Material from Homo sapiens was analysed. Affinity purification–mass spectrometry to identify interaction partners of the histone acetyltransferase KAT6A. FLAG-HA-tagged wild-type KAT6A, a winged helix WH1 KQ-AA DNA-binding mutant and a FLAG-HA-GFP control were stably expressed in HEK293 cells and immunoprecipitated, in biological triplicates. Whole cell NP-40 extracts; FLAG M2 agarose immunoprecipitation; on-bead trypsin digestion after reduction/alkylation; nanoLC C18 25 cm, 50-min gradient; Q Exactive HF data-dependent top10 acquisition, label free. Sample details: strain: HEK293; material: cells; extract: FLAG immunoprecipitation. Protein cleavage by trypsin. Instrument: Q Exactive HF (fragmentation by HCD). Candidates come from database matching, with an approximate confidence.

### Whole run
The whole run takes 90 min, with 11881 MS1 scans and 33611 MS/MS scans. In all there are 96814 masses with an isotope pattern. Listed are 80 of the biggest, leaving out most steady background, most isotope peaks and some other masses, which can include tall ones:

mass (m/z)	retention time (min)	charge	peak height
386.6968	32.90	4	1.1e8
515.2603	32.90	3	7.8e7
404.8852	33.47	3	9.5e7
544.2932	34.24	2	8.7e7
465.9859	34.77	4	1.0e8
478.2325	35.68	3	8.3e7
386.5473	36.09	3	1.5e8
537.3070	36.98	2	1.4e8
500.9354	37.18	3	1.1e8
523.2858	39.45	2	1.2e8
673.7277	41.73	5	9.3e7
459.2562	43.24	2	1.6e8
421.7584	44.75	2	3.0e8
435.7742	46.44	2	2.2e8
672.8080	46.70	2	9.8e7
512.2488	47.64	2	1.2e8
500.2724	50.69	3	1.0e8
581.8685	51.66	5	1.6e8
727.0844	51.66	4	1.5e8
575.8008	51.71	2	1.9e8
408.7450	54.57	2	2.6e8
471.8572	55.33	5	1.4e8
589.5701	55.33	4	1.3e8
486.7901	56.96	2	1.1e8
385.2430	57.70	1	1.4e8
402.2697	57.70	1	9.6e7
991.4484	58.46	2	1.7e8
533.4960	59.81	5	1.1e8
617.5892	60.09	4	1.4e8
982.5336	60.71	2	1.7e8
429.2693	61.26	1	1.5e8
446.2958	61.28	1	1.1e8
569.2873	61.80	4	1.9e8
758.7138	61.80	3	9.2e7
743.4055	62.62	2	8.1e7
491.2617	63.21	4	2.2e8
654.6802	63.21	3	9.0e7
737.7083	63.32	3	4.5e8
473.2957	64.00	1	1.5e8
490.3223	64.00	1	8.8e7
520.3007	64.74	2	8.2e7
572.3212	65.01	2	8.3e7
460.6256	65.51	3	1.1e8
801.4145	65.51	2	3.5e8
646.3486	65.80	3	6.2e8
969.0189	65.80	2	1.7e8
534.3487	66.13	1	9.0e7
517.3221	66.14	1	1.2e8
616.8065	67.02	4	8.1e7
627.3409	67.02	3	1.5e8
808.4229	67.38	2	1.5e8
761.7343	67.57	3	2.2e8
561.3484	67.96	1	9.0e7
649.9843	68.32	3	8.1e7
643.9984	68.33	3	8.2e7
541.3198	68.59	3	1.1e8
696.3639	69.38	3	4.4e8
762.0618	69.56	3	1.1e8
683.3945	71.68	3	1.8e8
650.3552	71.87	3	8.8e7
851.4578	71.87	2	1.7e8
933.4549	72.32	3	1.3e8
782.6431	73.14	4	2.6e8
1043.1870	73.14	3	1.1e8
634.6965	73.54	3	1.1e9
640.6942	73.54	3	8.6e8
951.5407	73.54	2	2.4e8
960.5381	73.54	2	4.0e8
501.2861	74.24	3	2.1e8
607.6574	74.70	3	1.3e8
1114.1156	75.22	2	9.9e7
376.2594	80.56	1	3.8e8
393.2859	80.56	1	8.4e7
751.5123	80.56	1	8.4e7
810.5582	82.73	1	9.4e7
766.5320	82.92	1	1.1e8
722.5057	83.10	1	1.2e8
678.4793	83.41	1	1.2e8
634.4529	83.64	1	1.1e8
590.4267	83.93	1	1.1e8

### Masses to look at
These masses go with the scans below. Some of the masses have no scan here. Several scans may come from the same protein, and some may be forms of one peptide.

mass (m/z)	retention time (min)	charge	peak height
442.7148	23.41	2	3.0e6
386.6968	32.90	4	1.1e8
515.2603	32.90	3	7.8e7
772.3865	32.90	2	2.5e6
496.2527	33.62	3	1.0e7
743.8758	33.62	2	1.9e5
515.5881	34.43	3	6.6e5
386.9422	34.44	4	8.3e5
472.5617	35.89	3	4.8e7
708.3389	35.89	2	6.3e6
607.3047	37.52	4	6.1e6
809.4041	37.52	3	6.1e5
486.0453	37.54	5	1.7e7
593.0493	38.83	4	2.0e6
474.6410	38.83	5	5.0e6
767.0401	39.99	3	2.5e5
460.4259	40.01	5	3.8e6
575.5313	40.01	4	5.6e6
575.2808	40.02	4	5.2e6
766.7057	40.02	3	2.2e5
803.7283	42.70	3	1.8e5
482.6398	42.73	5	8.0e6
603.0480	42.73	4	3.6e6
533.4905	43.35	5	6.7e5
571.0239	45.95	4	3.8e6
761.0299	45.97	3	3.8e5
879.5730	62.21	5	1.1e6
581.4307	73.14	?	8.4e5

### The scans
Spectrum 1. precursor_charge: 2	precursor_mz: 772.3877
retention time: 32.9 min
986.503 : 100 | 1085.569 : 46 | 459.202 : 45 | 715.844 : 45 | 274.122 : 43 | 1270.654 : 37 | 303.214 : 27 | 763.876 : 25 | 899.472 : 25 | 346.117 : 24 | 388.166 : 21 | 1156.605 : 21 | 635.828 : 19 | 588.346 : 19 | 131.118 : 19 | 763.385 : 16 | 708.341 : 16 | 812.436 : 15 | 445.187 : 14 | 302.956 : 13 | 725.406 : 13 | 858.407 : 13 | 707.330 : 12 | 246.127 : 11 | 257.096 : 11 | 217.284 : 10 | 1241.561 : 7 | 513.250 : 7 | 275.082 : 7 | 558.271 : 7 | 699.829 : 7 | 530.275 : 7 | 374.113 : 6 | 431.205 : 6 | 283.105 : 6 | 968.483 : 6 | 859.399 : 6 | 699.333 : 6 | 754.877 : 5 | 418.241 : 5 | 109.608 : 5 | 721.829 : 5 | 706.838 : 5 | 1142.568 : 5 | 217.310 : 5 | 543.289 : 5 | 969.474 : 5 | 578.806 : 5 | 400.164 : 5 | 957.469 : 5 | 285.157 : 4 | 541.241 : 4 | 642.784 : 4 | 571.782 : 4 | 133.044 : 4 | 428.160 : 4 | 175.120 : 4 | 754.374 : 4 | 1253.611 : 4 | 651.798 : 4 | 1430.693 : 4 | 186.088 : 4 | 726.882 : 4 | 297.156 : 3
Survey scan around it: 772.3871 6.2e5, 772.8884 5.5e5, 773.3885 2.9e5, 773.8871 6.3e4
Fragment matches:
y2 303.214
y3 418.241
y5 588.346
y6 725.406
y7 812.436
y8 899.472
y9 986.503
y10 1085.569
y10++ 543.289
y11 1156.605
y11++ 578.806
y12 1270.654
y12++ 635.828
y13 1430.693
y13++ 715.844
b2 274.122
b3 388.166
b4 459.202
b5 558.271
b12 1241.561
b13++ 699.333
y9-H2O 968.483
y9-NH3 969.474
y13-H2O++ 706.838
y13-NH3++ 707.330
b5-NH3 541.241
a2 246.127
a4 431.205
a5 530.275
precursor-H2O++ 763.385
precursor-NH3++ 763.876
int NA 186.088
int C[Carbamidomethyl]N 275.082
int NAV 285.157
int C[Carbamidomethyl]NA 346.117
int C[Carbamidomethyl]NAV 445.187
immonium C(cam) 133.044
b13++ isotope 699.829
Top hit: IC[Carbamidomethyl]NAVSSSHGLDRK 99%

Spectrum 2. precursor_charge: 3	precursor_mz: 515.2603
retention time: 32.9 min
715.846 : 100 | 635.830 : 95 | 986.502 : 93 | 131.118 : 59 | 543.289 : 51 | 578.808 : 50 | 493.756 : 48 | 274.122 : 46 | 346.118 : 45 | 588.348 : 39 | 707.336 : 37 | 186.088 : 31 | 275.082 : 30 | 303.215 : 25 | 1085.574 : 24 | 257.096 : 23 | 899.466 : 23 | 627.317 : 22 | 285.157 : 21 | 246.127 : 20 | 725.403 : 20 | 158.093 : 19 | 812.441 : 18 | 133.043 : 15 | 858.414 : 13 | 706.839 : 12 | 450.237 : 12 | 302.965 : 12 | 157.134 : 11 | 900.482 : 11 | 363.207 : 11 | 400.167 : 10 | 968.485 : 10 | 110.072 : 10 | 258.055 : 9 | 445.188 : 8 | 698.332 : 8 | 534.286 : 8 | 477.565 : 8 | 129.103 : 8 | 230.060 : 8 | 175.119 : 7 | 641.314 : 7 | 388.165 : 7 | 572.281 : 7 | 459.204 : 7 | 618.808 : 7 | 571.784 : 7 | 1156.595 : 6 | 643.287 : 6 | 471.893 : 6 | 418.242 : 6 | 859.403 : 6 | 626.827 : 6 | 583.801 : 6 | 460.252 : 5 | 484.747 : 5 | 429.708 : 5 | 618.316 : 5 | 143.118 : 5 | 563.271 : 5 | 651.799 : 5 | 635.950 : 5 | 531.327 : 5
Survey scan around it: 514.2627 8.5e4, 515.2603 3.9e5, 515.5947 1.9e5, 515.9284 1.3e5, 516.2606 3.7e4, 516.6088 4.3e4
Same neutral mass as scan 1, in a different charge state and at about the same time. Recurring here: scan 1's y7, y8, y9, y10, y10++, y11++, y12++ and y13++.
Fragment matches:
y2 303.215
y3 418.242
y4 531.327
y5 588.348
y6 725.403
y6++ 363.207
y7 812.441
y8 899.466
y8++ 450.237
y9 986.502
y9++ 493.756
y10 1085.574
y10++ 543.289
y11++ 578.808
y12++ 635.830
y13++ 715.846
y13+++ 477.565
b2 274.122
b3 388.165
b4 459.204
y1-H2O 129.103
y9-H2O 968.485
y9-H2O++ 484.747
y10-H2O++ 534.286
y12-H2O++ 626.827
y12-NH3++ 627.317
y13-H2O++ 706.839
y13-NH3++ 707.336
a2 246.127
int NA-CO 158.093
int NA 186.088
int C[Carbamidomethyl]N 275.082
int NAV 285.157
int C[Carbamidomethyl]NA 346.118
int C[Carbamidomethyl]NAV 445.188
immonium H 110.072
immonium C(cam) 133.043
Top hit: IC[Carbamidomethyl]NAVSSSHGLDRK 99%

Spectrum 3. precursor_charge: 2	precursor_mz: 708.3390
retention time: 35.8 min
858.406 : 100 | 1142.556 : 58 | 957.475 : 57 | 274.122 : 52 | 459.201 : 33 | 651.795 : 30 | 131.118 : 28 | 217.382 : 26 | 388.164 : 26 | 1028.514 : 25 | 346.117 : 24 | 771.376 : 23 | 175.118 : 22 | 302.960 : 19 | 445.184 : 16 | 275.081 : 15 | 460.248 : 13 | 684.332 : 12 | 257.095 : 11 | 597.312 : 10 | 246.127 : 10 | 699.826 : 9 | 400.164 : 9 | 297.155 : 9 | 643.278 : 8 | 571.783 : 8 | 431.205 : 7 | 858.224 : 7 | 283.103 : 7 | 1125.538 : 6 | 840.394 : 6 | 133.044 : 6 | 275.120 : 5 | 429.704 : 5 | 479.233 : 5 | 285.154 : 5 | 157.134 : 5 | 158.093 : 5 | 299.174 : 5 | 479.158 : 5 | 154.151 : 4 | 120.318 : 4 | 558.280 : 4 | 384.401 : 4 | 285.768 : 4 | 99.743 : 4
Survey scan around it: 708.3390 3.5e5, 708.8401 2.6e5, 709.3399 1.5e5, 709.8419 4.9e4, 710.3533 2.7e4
Against scan 2, the neutral mass is about 128.10 Da lighter. Recurring here: that scan's b2, b3 and b4. Moved by the same mass: scan 2's y2 to 175.118 (y1 here), y5 to 460.248 (y4 here), y6 to 597.312 (y5 here), y7 to 684.332 (y6 here), y8 to 771.376 (y7 here).
Fragment matches:
y1 175.118
y4 460.248
y5 597.312
y6 684.332
y7 771.376
y8 858.406
y8++ 429.704
y9 957.475
y9++ 479.233
y10 1028.514
y11 1142.556
y11++ 571.783
y12++ 651.795
b2 274.122
b3 388.164
b4 459.201
y1-NH3 158.093
y8-H2O 840.394
y11-NH3 1125.538
y12-NH3++ 643.278
a2 246.127
a4 431.205
precursor-NH3++ 699.826
int C[Carbamidomethyl]N 275.081
int NAV 285.154
int C[Carbamidomethyl]NA 346.117
int C[Carbamidomethyl]NAV 445.184
immonium C(cam) 133.044
Top hit: IC[Carbamidomethyl]NAVSSSHGLDR 99%

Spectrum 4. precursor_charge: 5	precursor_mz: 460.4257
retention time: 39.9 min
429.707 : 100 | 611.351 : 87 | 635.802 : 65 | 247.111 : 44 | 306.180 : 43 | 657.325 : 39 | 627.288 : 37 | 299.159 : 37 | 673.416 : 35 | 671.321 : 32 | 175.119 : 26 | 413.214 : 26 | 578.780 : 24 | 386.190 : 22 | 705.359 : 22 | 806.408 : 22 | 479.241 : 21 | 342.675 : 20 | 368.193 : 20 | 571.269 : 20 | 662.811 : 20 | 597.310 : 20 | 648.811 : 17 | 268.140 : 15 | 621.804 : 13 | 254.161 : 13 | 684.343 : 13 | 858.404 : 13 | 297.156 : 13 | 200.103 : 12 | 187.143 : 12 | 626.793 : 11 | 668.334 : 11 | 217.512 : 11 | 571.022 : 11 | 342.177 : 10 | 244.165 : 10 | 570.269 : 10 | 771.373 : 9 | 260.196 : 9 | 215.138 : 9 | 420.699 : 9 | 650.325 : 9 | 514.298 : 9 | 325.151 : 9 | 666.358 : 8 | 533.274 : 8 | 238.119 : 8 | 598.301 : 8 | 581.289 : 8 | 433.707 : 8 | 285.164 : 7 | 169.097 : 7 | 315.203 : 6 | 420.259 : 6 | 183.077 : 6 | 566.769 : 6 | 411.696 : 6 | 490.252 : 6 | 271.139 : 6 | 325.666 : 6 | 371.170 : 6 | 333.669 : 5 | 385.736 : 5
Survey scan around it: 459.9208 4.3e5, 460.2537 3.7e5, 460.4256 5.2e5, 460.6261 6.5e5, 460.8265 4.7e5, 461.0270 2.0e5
Relative to scan 3, the neutral mass is about 882.43 Da heavier. Recurring here: scan 3's y1, y5, y6, y7, y8, y8++ and y9++.
Fragment matches:
y1 175.119
y5 597.310
y5++ 299.159
y6 684.343
y6++ 342.675
y7 771.373
y7++ 386.190
y8 858.404
y8++ 429.707
y9++ 479.241
b2 285.164
b5 598.301
b9++ 578.780
b10++ 635.802
b11++ 671.321
y6-H2O++ 333.669
y8-H2O++ 420.699
b2-NH3 268.140
b7-NH3++ 433.707
b8-NH3++ 490.252
b9-NH3++ 570.269
b10-H2O++ 626.793
b10-NH3++ 627.288
b11-NH3++ 662.811
int RP 254.161
Top hit: QRPSEERIC[Carbamidomethyl]NAVSSSHGLDR 99%

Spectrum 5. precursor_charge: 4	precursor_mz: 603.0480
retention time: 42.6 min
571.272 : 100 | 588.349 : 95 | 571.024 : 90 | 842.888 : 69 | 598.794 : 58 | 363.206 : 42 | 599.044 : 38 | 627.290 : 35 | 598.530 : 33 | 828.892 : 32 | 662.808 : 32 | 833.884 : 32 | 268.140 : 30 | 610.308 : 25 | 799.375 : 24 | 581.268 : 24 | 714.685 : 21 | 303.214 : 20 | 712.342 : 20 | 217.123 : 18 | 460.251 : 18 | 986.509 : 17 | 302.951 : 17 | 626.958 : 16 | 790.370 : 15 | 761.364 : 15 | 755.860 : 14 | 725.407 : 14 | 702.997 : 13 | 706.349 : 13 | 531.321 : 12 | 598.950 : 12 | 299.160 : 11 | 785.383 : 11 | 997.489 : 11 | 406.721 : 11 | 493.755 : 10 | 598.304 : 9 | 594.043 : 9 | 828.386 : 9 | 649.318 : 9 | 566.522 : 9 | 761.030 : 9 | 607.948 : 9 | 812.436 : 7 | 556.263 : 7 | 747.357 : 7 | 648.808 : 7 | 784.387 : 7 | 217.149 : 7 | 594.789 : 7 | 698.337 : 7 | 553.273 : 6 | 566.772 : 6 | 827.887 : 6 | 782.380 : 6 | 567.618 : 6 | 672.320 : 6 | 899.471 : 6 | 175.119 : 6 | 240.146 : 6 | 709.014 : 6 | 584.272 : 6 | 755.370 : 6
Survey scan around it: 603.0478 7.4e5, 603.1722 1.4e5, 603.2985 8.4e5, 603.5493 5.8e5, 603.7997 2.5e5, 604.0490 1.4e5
Compared with scan 1, this peptide measures about 865.40 Da heavier. Recurring here: scan 1's y2, y5, y6, y7, y8 and y9.
Fragment matches:
y2 303.214
y4 531.321
y5 588.349
y6 725.407
y6++ 363.206
y7 812.436
y7++ 406.721
y8 899.471
y9 986.509
y9++ 493.755
y16+++ 610.308
y19+++ 714.685
b2 268.140
b5 581.268
b10++ 627.290
b11++ 662.808
b12++ 712.342
b13++ 755.860
b14++ 799.375
b15++ 842.888
b16+++ 607.948
b17+++ 626.958
b19+++ 702.997
b14-H2O++ 790.370
b15-H2O++ 833.884
a2 240.146
a5 553.273
precursor-NH3++++ 598.794
precursor-NH3++++ isotope 599.044
Top hit: [Gln->pyro-Glu]-QRPSEERIC[Carbamidomethyl]NAVSSSHGLDRK 99%

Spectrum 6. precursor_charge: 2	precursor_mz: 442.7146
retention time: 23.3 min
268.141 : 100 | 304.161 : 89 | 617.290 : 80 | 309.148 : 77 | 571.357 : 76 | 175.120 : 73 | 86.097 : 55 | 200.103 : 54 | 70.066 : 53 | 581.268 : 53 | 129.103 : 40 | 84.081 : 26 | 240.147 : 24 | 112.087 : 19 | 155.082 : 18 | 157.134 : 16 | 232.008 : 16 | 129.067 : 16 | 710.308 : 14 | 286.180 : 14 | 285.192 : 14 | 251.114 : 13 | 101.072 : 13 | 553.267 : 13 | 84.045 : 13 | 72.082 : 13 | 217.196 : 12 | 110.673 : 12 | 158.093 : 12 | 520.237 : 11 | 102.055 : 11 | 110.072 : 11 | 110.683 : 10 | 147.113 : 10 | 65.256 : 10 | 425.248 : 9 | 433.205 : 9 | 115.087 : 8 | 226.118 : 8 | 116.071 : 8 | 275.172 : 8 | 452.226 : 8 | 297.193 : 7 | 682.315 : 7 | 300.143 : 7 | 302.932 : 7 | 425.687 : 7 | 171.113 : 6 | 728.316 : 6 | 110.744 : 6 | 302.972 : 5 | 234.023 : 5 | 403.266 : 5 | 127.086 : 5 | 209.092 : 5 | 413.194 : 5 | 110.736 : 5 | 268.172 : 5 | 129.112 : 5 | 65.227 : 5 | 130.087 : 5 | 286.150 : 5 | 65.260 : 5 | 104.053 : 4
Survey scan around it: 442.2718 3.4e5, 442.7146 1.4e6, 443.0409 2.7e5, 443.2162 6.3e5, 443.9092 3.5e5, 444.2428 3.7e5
Fragment matches:
y1 175.120
y2 304.161
y3 433.205
y4 520.237
y5 617.290
y5++ 309.148
b2 268.141
b4 452.226
b5 581.268
b6 710.308
y1-NH3 158.093
y2-H2O 286.150
y5-H2O++ 300.143
b2-NH3 251.114
a1 84.045
a2 240.147
a6 682.315
immonium P 70.066
immonium Q 101.072
immonium E 102.055
immonium R-NH3 112.087
immonium R 129.112
Top hit: [Gln->pyro-Glu]-QRPSEER 99%

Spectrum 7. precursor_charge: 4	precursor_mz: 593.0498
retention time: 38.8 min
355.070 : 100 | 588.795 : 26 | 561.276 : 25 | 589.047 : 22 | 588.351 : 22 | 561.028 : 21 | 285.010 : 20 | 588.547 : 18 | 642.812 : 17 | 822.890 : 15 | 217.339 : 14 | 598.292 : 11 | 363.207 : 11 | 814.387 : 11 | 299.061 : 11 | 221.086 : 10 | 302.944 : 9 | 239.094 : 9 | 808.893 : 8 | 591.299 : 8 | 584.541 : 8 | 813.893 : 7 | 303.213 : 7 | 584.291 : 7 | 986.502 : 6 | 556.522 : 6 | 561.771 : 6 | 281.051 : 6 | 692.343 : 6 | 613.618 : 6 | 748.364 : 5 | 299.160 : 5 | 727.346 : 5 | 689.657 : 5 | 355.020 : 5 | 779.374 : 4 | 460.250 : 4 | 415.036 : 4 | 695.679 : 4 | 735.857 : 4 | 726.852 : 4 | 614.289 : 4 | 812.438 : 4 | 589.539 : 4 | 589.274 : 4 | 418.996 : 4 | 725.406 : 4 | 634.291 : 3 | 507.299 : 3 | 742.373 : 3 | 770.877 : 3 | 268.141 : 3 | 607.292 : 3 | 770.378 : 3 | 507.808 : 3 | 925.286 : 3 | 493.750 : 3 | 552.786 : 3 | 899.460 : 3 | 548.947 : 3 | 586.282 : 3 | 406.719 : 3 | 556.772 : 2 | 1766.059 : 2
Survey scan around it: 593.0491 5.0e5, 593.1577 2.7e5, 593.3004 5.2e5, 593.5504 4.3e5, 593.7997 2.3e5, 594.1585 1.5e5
Against scan 5, this peptide measures about 39.99 Da lighter. The peaks in common include scan 5's y5, y6, y6++, y7, y7++, y8, y9 and y9++. Moved by the same mass, divided by the ion's charge: scan 5's b10++ to 607.292, b11++ to 642.812, b12++ to 692.343, b13++ to 735.857, b14++ to 779.374.
Fragment matches:
y2 303.213
y5 588.351
y6 725.406
y6++ 363.207
y7 812.438
y7++ 406.719
y8 899.460
y9 986.502
y9++ 493.750
y16+++ 591.299
y19+++ 695.679
b5 598.292
b6 727.346
b10++ 607.292
b11++ 642.812
b12++ 692.343
b13++ 735.857
b14++ 779.374
b15++ 822.890
b17+++ 613.618
b19+++ 689.657
b2-NH3 268.141
b11-NH3++ 634.291
b13-H2O++ 726.852
b14-H2O++ 770.378
b15-H2O++ 813.893
b15-NH3++ 814.387
precursor-H2O++++ 588.547
precursor-NH3++++ 588.795
precursor-NH3++++ isotope 589.047
b14-H2O++ isotope 770.877
Top hit: QRPSEERICNAVSSSHGLDRK 99%

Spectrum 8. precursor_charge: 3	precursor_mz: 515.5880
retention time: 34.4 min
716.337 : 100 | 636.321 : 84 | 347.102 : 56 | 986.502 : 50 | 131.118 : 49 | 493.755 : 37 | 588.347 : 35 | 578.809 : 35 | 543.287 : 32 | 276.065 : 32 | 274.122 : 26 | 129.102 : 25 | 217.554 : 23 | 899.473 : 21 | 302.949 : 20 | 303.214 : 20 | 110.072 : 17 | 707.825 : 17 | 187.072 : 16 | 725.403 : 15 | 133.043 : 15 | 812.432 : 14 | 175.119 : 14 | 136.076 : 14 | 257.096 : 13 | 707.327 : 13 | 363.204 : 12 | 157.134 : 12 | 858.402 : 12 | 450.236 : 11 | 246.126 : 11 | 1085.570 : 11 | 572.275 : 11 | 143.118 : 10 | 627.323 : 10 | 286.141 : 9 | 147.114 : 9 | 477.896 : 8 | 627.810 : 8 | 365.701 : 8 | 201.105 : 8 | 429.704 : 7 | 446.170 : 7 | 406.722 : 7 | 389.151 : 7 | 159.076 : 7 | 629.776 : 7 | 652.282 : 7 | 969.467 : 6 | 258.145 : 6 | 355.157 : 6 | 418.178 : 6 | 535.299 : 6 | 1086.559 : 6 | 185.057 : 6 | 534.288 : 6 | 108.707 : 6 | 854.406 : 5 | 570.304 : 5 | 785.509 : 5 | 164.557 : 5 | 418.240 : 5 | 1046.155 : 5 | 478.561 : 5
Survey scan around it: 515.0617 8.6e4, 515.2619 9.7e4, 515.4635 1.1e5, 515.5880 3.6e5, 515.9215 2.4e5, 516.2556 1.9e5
Relative to scan 1, this peptide measures about 0.98 Da heavier. Shared peaks include scan 1's y5, y6, y7, y8, y9, y10, y10++ and y11++. Shifted by that mass, divided by the ion's charge: that scan's b3 to 389.151, y12++ to 636.321, y13++ to 716.337.
Fragment matches:
y1 147.114
y2 303.214
y3 418.240
y5 588.347
y6 725.403
y6++ 363.204
y7 812.432
y7++ 406.722
y8 899.473
y8++ 450.236
y9 986.502
y9++ 493.755
y10 1085.570
y10++ 543.287
y11++ 578.809
y12++ 636.321
y13++ 716.337
y13+++ 477.896
b2 274.122
b3 389.151
y1-H2O 129.102
y9-NH3 969.467
y10-H2O++ 534.288
y11-NH3++ 570.304
y12-H2O++ 627.323
y12-NH3++ 627.810
y13-H2O++ 707.327
y13-NH3++ 707.825
a2 246.126
int N[Deamidated]A-CO 159.076
int N[Deamidated]A 187.072
int AVS 258.145
int C[Carbamidomethyl]N[Deamidated] 276.065
int N[Deamidated]AV 286.141
int C[Carbamidomethyl]N[Deamidated]A 347.102
int C[Carbamidomethyl]N[Deamidated]AV 446.170
immonium H 110.072
immonium C(cam) 133.043
Top hit: IC[Carbamidomethyl]N[Deamidated]AVSSSHGLDRK 99%

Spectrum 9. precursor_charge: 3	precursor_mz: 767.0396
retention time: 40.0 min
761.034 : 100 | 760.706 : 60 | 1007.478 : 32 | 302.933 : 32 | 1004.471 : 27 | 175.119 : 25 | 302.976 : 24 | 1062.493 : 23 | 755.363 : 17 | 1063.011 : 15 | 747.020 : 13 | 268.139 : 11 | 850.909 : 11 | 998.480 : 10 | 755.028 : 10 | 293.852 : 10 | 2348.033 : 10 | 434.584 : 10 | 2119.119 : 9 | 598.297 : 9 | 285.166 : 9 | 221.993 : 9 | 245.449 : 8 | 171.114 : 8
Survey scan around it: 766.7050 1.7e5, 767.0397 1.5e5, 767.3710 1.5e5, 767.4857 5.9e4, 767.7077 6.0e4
Fragment matches:
y1 175.119
y15++ 850.909
y18++ 1007.478
b2 285.166
b5 598.297
b19++ 1062.493
y18-H2O++ 998.480
b2-NH3 268.139
b13-H2O++ 755.363
precursor-H2O+++ 760.706
precursor-NH3+++ 761.034
int AV 171.114
Top hit: QRPSEERIC[Carbamidomethyl]NAVSSSHGLDR at M+1 60%

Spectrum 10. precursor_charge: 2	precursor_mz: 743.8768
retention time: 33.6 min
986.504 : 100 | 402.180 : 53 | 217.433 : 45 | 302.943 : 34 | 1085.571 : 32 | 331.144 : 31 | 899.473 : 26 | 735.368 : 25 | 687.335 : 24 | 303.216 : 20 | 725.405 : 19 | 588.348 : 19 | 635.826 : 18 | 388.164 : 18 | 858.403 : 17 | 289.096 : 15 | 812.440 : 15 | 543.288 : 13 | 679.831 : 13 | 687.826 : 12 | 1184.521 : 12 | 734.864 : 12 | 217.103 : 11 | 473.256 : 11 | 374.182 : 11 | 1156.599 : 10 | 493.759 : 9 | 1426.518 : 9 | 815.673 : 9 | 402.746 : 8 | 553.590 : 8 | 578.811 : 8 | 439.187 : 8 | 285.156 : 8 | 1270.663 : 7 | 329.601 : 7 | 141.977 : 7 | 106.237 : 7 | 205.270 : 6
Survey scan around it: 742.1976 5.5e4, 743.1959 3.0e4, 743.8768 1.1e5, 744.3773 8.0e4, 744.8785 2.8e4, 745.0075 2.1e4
Against scan 2, this peptide measures about 57.02 Da lighter. Recurring here: that scan's y7, y8, y9, y9++, y10, y10++, y11++ and y12++. Shifted by that mass, divided by the ion's charge: that scan's b2 to 217.103, b3 to 331.144, b4 to 402.180, y13++ to 687.335.
Fragment matches:
y2 303.216
y5 588.348
y6 725.405
y7 812.440
y8 899.473
y9 986.504
y9++ 493.759
y10 1085.571
y10++ 543.288
y11 1156.599
y11++ 578.811
y12 1270.663
y12++ 635.826
y13++ 687.335
b2 217.103
b3 331.144
b4 402.180
b12 1184.521
precursor-H2O++ 734.864
precursor-NH3++ 735.368
int NAV 285.156
int CNA 289.096
int CNAV 388.164
Top hit: ICNAVSSSHGLDRK 99%

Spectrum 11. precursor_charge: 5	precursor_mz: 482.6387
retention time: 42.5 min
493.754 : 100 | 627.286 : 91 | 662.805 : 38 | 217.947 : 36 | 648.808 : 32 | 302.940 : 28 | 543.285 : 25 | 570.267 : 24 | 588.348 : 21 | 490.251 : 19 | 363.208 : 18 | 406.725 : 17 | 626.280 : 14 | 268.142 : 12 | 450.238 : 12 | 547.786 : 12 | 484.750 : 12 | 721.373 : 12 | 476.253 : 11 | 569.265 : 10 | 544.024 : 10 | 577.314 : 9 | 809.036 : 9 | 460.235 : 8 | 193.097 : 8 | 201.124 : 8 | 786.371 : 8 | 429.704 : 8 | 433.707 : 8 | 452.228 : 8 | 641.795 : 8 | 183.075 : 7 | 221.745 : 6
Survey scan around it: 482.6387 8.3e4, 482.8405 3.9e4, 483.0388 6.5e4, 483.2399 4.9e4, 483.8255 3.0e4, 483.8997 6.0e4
Same neutral mass as scan 5, in a different charge state and at about the same time. The peaks in common include scan 5's b2, b10++, b11++, y5, y6++, y7++ and y9++.
Fragment matches:
y5 588.348
y6++ 363.208
y7++ 406.725
y8++ 450.238
y9++ 493.754
y10++ 543.285
b2 268.142
b4 452.228
b7++ 433.707
b8++ 490.251
b9++ 570.267
b10++ 627.286
b11++ 662.805
y9-H2O++ 484.750
Top hit: [Gln->pyro-Glu]-QRPSEERIC[Carbamidomethyl]NAVSSSHGLDRK 99%

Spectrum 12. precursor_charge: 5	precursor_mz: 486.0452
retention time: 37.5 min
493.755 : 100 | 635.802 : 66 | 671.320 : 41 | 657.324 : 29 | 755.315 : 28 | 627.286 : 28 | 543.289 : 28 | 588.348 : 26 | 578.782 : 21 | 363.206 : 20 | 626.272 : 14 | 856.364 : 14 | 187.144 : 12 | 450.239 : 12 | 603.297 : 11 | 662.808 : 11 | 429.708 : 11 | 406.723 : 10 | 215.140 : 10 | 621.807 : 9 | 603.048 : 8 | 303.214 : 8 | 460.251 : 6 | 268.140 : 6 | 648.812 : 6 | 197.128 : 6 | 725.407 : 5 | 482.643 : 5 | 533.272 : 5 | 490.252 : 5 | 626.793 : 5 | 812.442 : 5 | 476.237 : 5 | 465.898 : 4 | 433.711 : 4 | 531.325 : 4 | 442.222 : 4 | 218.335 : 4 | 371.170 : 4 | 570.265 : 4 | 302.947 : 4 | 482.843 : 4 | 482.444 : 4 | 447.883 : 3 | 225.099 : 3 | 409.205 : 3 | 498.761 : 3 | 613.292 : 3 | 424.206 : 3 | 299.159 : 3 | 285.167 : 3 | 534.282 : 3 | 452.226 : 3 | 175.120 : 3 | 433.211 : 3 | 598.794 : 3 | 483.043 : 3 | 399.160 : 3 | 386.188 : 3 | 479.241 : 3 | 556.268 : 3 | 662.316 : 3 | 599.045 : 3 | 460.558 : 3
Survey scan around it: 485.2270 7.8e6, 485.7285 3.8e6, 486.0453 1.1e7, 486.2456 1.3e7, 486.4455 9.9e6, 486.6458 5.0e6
Against scan 7, the neutral mass is about 57.02 Da heavier. Recurring here: that scan's y2, y5, y6, y6++, y7, y7++ and y9++. Shifted by that mass, divided by the ion's charge: that scan's b10++ to 635.802, b11++ to 671.320.
Fragment matches:
y2 303.214
y4 531.325
y5 588.348
y6 725.407
y6++ 363.206
y7 812.442
y7++ 406.723
y8++ 450.239
y9++ 493.755
y10++ 543.289
b2 285.167
b7++ 442.222
b8++ 498.761
b9++ 578.782
b9+++ 386.188
b10++ 635.802
b10+++ 424.206
b11++ 671.320
b11+++ 447.883
y10-H2O++ 534.282
b2-NH3 268.140
b4-NH3 452.226
b7-NH3++ 433.711
b8-NH3++ 490.252
b9-NH3++ 570.265
b10-H2O++ 626.793
b10-NH3++ 627.286
b11-H2O++ 662.316
b11-NH3++ 662.808
precursor-H2O^5 482.444
precursor-NH3^5 482.643
int SH 225.099
int SSSH 399.160
precursor-NH3^5 isotope 482.843
precursor-NH3^5 2nd isotope 483.043
Top hit: QRPSEERIC[Carbamidomethyl]NAVSSSHGLDRK 99%

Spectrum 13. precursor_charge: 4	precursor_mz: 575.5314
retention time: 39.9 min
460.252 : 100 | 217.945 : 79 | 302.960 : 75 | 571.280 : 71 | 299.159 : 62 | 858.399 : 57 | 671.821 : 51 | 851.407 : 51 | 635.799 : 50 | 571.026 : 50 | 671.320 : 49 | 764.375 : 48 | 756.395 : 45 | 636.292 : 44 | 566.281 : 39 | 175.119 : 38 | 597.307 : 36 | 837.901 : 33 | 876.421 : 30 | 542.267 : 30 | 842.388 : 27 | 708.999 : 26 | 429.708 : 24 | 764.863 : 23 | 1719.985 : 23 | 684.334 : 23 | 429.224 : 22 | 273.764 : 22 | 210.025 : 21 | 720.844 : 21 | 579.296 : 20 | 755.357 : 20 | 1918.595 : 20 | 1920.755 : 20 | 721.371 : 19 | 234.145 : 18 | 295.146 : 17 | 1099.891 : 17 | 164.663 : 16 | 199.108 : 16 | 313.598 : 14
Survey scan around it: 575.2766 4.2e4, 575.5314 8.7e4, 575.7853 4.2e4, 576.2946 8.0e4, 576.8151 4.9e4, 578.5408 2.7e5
Fragment matches:
y1 175.119
y4 460.252
y5 597.307
y5++ 299.159
y6 684.334
y8 858.399
y8++ 429.708
b7+++ 295.146
b10++ 635.799
b11++ 671.320
b12++ 720.844
b13++ 764.375
b15++ 851.407
y5-H2O 579.296
b13-H2O++ 755.357
b15-H2O++ 842.388
precursor-NH3++++ 571.026
precursor-NH3++++ isotope 571.280
b11++ isotope 671.821
Top hit: QRPSEERIC[Carbamidomethyl]NAVSSSHGLDR at M+1 90%

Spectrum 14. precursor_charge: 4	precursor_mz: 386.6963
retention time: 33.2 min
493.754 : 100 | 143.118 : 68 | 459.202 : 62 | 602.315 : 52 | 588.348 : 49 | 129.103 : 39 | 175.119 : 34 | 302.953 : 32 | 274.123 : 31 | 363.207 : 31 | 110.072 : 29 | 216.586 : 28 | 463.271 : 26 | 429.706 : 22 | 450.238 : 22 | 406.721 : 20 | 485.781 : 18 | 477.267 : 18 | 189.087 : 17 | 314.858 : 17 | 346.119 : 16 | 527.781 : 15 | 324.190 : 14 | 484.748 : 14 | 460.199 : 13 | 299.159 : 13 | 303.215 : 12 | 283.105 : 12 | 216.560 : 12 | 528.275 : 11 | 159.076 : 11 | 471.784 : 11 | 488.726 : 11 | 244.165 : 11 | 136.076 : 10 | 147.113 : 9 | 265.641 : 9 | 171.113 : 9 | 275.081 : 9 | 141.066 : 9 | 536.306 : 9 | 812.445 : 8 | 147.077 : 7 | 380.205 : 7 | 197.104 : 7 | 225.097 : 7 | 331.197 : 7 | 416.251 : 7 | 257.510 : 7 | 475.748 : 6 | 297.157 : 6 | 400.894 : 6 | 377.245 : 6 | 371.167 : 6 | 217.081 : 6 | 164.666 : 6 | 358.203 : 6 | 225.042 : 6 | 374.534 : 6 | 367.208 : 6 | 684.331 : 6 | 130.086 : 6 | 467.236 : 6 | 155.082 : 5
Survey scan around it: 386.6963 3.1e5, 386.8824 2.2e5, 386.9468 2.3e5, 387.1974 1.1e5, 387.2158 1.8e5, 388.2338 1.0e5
The same neutral mass as scan 2, in a different charge state and at about the same time. Shared peaks include scan 2's b2, b4, y2, y5, y6++, y7, y8++ and y9++.
Fragment matches:
y1 147.113
y2 303.215
y5 588.348
y6++ 363.207
y7 812.445
y7++ 406.721
y8++ 450.238
y9++ 493.754
b2 274.123
b4 459.202
y1-H2O 129.103
y1-NH3 130.086
y9-H2O++ 484.748
int C[Carbamidomethyl]NA 346.119
immonium H 110.072
Top hit: IC[Carbamidomethyl]NAVSSSHGLDRK 99%

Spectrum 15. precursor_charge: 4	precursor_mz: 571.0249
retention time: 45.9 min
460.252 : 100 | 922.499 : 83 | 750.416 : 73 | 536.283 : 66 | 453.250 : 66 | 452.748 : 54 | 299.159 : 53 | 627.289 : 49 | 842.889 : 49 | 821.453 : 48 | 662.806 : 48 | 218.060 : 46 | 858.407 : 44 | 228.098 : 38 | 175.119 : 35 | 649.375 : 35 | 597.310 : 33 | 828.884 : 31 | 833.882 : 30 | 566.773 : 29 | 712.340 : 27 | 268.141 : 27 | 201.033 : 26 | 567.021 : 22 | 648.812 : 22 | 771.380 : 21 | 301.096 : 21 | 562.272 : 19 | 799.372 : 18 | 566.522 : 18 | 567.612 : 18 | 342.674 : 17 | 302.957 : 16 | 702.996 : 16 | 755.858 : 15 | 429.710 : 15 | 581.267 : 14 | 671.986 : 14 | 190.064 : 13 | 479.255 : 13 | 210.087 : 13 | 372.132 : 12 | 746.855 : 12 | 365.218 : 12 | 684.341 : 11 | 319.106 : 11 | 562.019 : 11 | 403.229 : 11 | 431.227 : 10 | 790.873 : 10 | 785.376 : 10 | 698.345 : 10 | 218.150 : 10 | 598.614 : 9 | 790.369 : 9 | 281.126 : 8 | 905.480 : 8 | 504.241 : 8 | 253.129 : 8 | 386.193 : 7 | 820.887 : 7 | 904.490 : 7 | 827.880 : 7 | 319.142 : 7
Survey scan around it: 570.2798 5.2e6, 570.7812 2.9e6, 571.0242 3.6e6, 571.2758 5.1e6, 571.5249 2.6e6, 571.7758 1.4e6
Against scan 4, this peptide measures about 17.02 Da lighter. The peaks in common include that scan's y5, y5++, y6, y6++, y7, y7++, y8 and y8++. Shifted by that mass, divided by the ion's charge: that scan's b2 to 268.141, b5 to 581.267, b10++ to 627.289, b11++ to 662.806.
Fragment matches:
y1 175.119
y3 403.229
y4 460.252
y5 597.310
y5++ 299.159
y6 684.341
y6++ 342.674
y7 771.380
y7++ 386.193
y8 858.407
y8++ 429.710
y15+++ 567.612
y18+++ 671.986
b2 268.141
b5 581.267
b10++ 627.289
b11++ 662.806
b12++ 712.340
b13++ 755.858
b13+++ 504.241
b14++ 799.372
b15++ 842.889
b19+++ 702.996
b13-H2O++ 746.855
b14-H2O++ 790.369
b15-H2O++ 833.882
precursor-H2O++++ 566.522
precursor-NH3++++ 566.773
precursor-NH3++++ isotope 567.021
b14-H2O++ isotope 790.873
Top hit: [Gln->pyro-Glu]-QRPSEERIC[Carbamidomethyl]NAVSSSHGLDR 99%

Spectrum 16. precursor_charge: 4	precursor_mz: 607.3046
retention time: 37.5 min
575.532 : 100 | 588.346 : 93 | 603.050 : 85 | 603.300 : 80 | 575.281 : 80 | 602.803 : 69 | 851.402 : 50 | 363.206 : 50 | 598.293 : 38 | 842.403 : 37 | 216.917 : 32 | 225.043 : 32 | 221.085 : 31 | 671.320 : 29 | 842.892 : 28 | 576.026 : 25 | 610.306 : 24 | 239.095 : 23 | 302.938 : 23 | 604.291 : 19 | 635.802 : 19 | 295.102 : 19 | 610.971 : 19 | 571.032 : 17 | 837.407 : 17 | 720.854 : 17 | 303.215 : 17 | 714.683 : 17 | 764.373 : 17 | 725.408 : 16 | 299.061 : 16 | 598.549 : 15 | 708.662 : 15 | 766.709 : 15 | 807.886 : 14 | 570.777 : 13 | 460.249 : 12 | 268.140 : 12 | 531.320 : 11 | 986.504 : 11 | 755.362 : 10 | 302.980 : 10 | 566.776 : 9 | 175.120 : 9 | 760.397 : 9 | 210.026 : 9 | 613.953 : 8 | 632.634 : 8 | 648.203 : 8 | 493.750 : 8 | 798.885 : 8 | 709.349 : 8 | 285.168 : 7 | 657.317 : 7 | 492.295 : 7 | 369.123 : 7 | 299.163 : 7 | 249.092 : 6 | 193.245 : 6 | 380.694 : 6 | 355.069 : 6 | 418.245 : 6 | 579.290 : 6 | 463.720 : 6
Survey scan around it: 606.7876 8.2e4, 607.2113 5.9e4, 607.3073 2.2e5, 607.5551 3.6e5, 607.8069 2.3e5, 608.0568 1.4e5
Same neutral mass as scan 12, in a different charge state and at about the same time. The peaks in common include that scan's b10++, b11++, y2, y4, y5, y6, y6++ and y9++.
Fragment matches:
y2 303.215
y3 418.245
y4 531.320
y5 588.346
y6 725.408
y6++ 363.206
y9 986.504
y9++ 493.750
y16+++ 610.306
y19+++ 714.683
y20+++ 766.709
b2 285.168
b5 598.293
b10++ 635.802
b11++ 671.320
b12++ 720.854
b13++ 764.373
b14++ 807.886
b15++ 851.402
b17+++ 632.634
b19+++ 708.662
b2-NH3 268.140
b13-H2O++ 755.362
b14-H2O++ 798.885
b15-H2O++ 842.403
b15-NH3++ 842.892
precursor-H2O++++ 602.803
precursor-NH3++++ 603.050
precursor-NH3++++ isotope 603.300
Top hit: QRPSEERIC[Carbamidomethyl]NAVSSSHGLDRK 99%

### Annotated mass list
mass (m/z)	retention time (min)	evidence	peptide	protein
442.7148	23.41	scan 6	[Gln->pyro-Glu]-QRPSEER	KAT6A (or a close relative)
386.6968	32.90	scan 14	IC[Carbamidomethyl]NAVSSSHGLDRK	KAT6A
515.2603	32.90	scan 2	IC[Carbamidomethyl]NAVSSSHGLDRK	KAT6A
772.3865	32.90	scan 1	IC[Carbamidomethyl]NAVSSSHGLDRK	KAT6A
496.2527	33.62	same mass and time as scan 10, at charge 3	ICNAVSSSHGLDRK	KAT6A
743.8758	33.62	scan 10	ICNAVSSSHGLDRK	KAT6A
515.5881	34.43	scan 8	IC[Carbamidomethyl]N[Deamidated]AVSSSHGLDRK	KAT6A
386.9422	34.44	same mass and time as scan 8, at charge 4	IC[Carbamidomethyl]N[Deamidated]AVSSSHGLDRK	KAT6A
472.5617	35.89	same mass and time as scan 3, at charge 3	IC[Carbamidomethyl]NAVSSSHGLDR	KAT6A
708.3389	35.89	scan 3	IC[Carbamidomethyl]NAVSSSHGLDR	KAT6A
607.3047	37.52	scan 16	QRPSEERIC[Carbamidomethyl]NAVSSSHGLDRK	KAT6A
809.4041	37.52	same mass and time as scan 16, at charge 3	QRPSEERIC[Carbamidomethyl]NAVSSSHGLDRK	KAT6A
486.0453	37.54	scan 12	QRPSEERIC[Carbamidomethyl]NAVSSSHGLDRK	KAT6A
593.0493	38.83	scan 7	QRPSEERICNAVSSSHGLDRK	KAT6A
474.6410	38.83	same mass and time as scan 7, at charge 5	QRPSEERICNAVSSSHGLDRK	KAT6A
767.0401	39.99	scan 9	QRPSEERIC[Carbamidomethyl]NAVSSSHGLDR at M+1 (uncertain)	KAT6A, if the peptide is right
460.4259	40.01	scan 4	QRPSEERIC[Carbamidomethyl]NAVSSSHGLDR	KAT6A
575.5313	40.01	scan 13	QRPSEERIC[Carbamidomethyl]NAVSSSHGLDR at M+1	KAT6A
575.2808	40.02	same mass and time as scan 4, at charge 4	QRPSEERIC[Carbamidomethyl]NAVSSSHGLDR	KAT6A
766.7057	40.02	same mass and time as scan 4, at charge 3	QRPSEERIC[Carbamidomethyl]NAVSSSHGLDR	KAT6A
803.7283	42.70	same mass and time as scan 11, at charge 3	[Gln->pyro-Glu]-QRPSEERIC[Carbamidomethyl]NAVSSSHGLDRK	KAT6A
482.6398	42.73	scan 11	[Gln->pyro-Glu]-QRPSEERIC[Carbamidomethyl]NAVSSSHGLDRK	KAT6A
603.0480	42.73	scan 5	[Gln->pyro-Glu]-QRPSEERIC[Carbamidomethyl]NAVSSSHGLDRK	KAT6A
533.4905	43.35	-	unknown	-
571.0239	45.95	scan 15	[Gln->pyro-Glu]-QRPSEERIC[Carbamidomethyl]NAVSSSHGLDR	KAT6A
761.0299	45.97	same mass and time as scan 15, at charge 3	[Gln->pyro-Glu]-QRPSEERIC[Carbamidomethyl]NAVSSSHGLDR	KAT6A
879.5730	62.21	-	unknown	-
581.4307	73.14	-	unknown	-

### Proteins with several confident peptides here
- Scans 1, 2, 3, 4, 5, 6, 7, 8, 10, 11, 12, 13, 14, 15 and 16: 5 peptides of Histone acetyltransferase KAT6A (KAT6A, Q92794). These scans cover residues 25-45 of its 2004 residues. 1 of the peptides could also come from a close relative. Scan 9 may belong here too.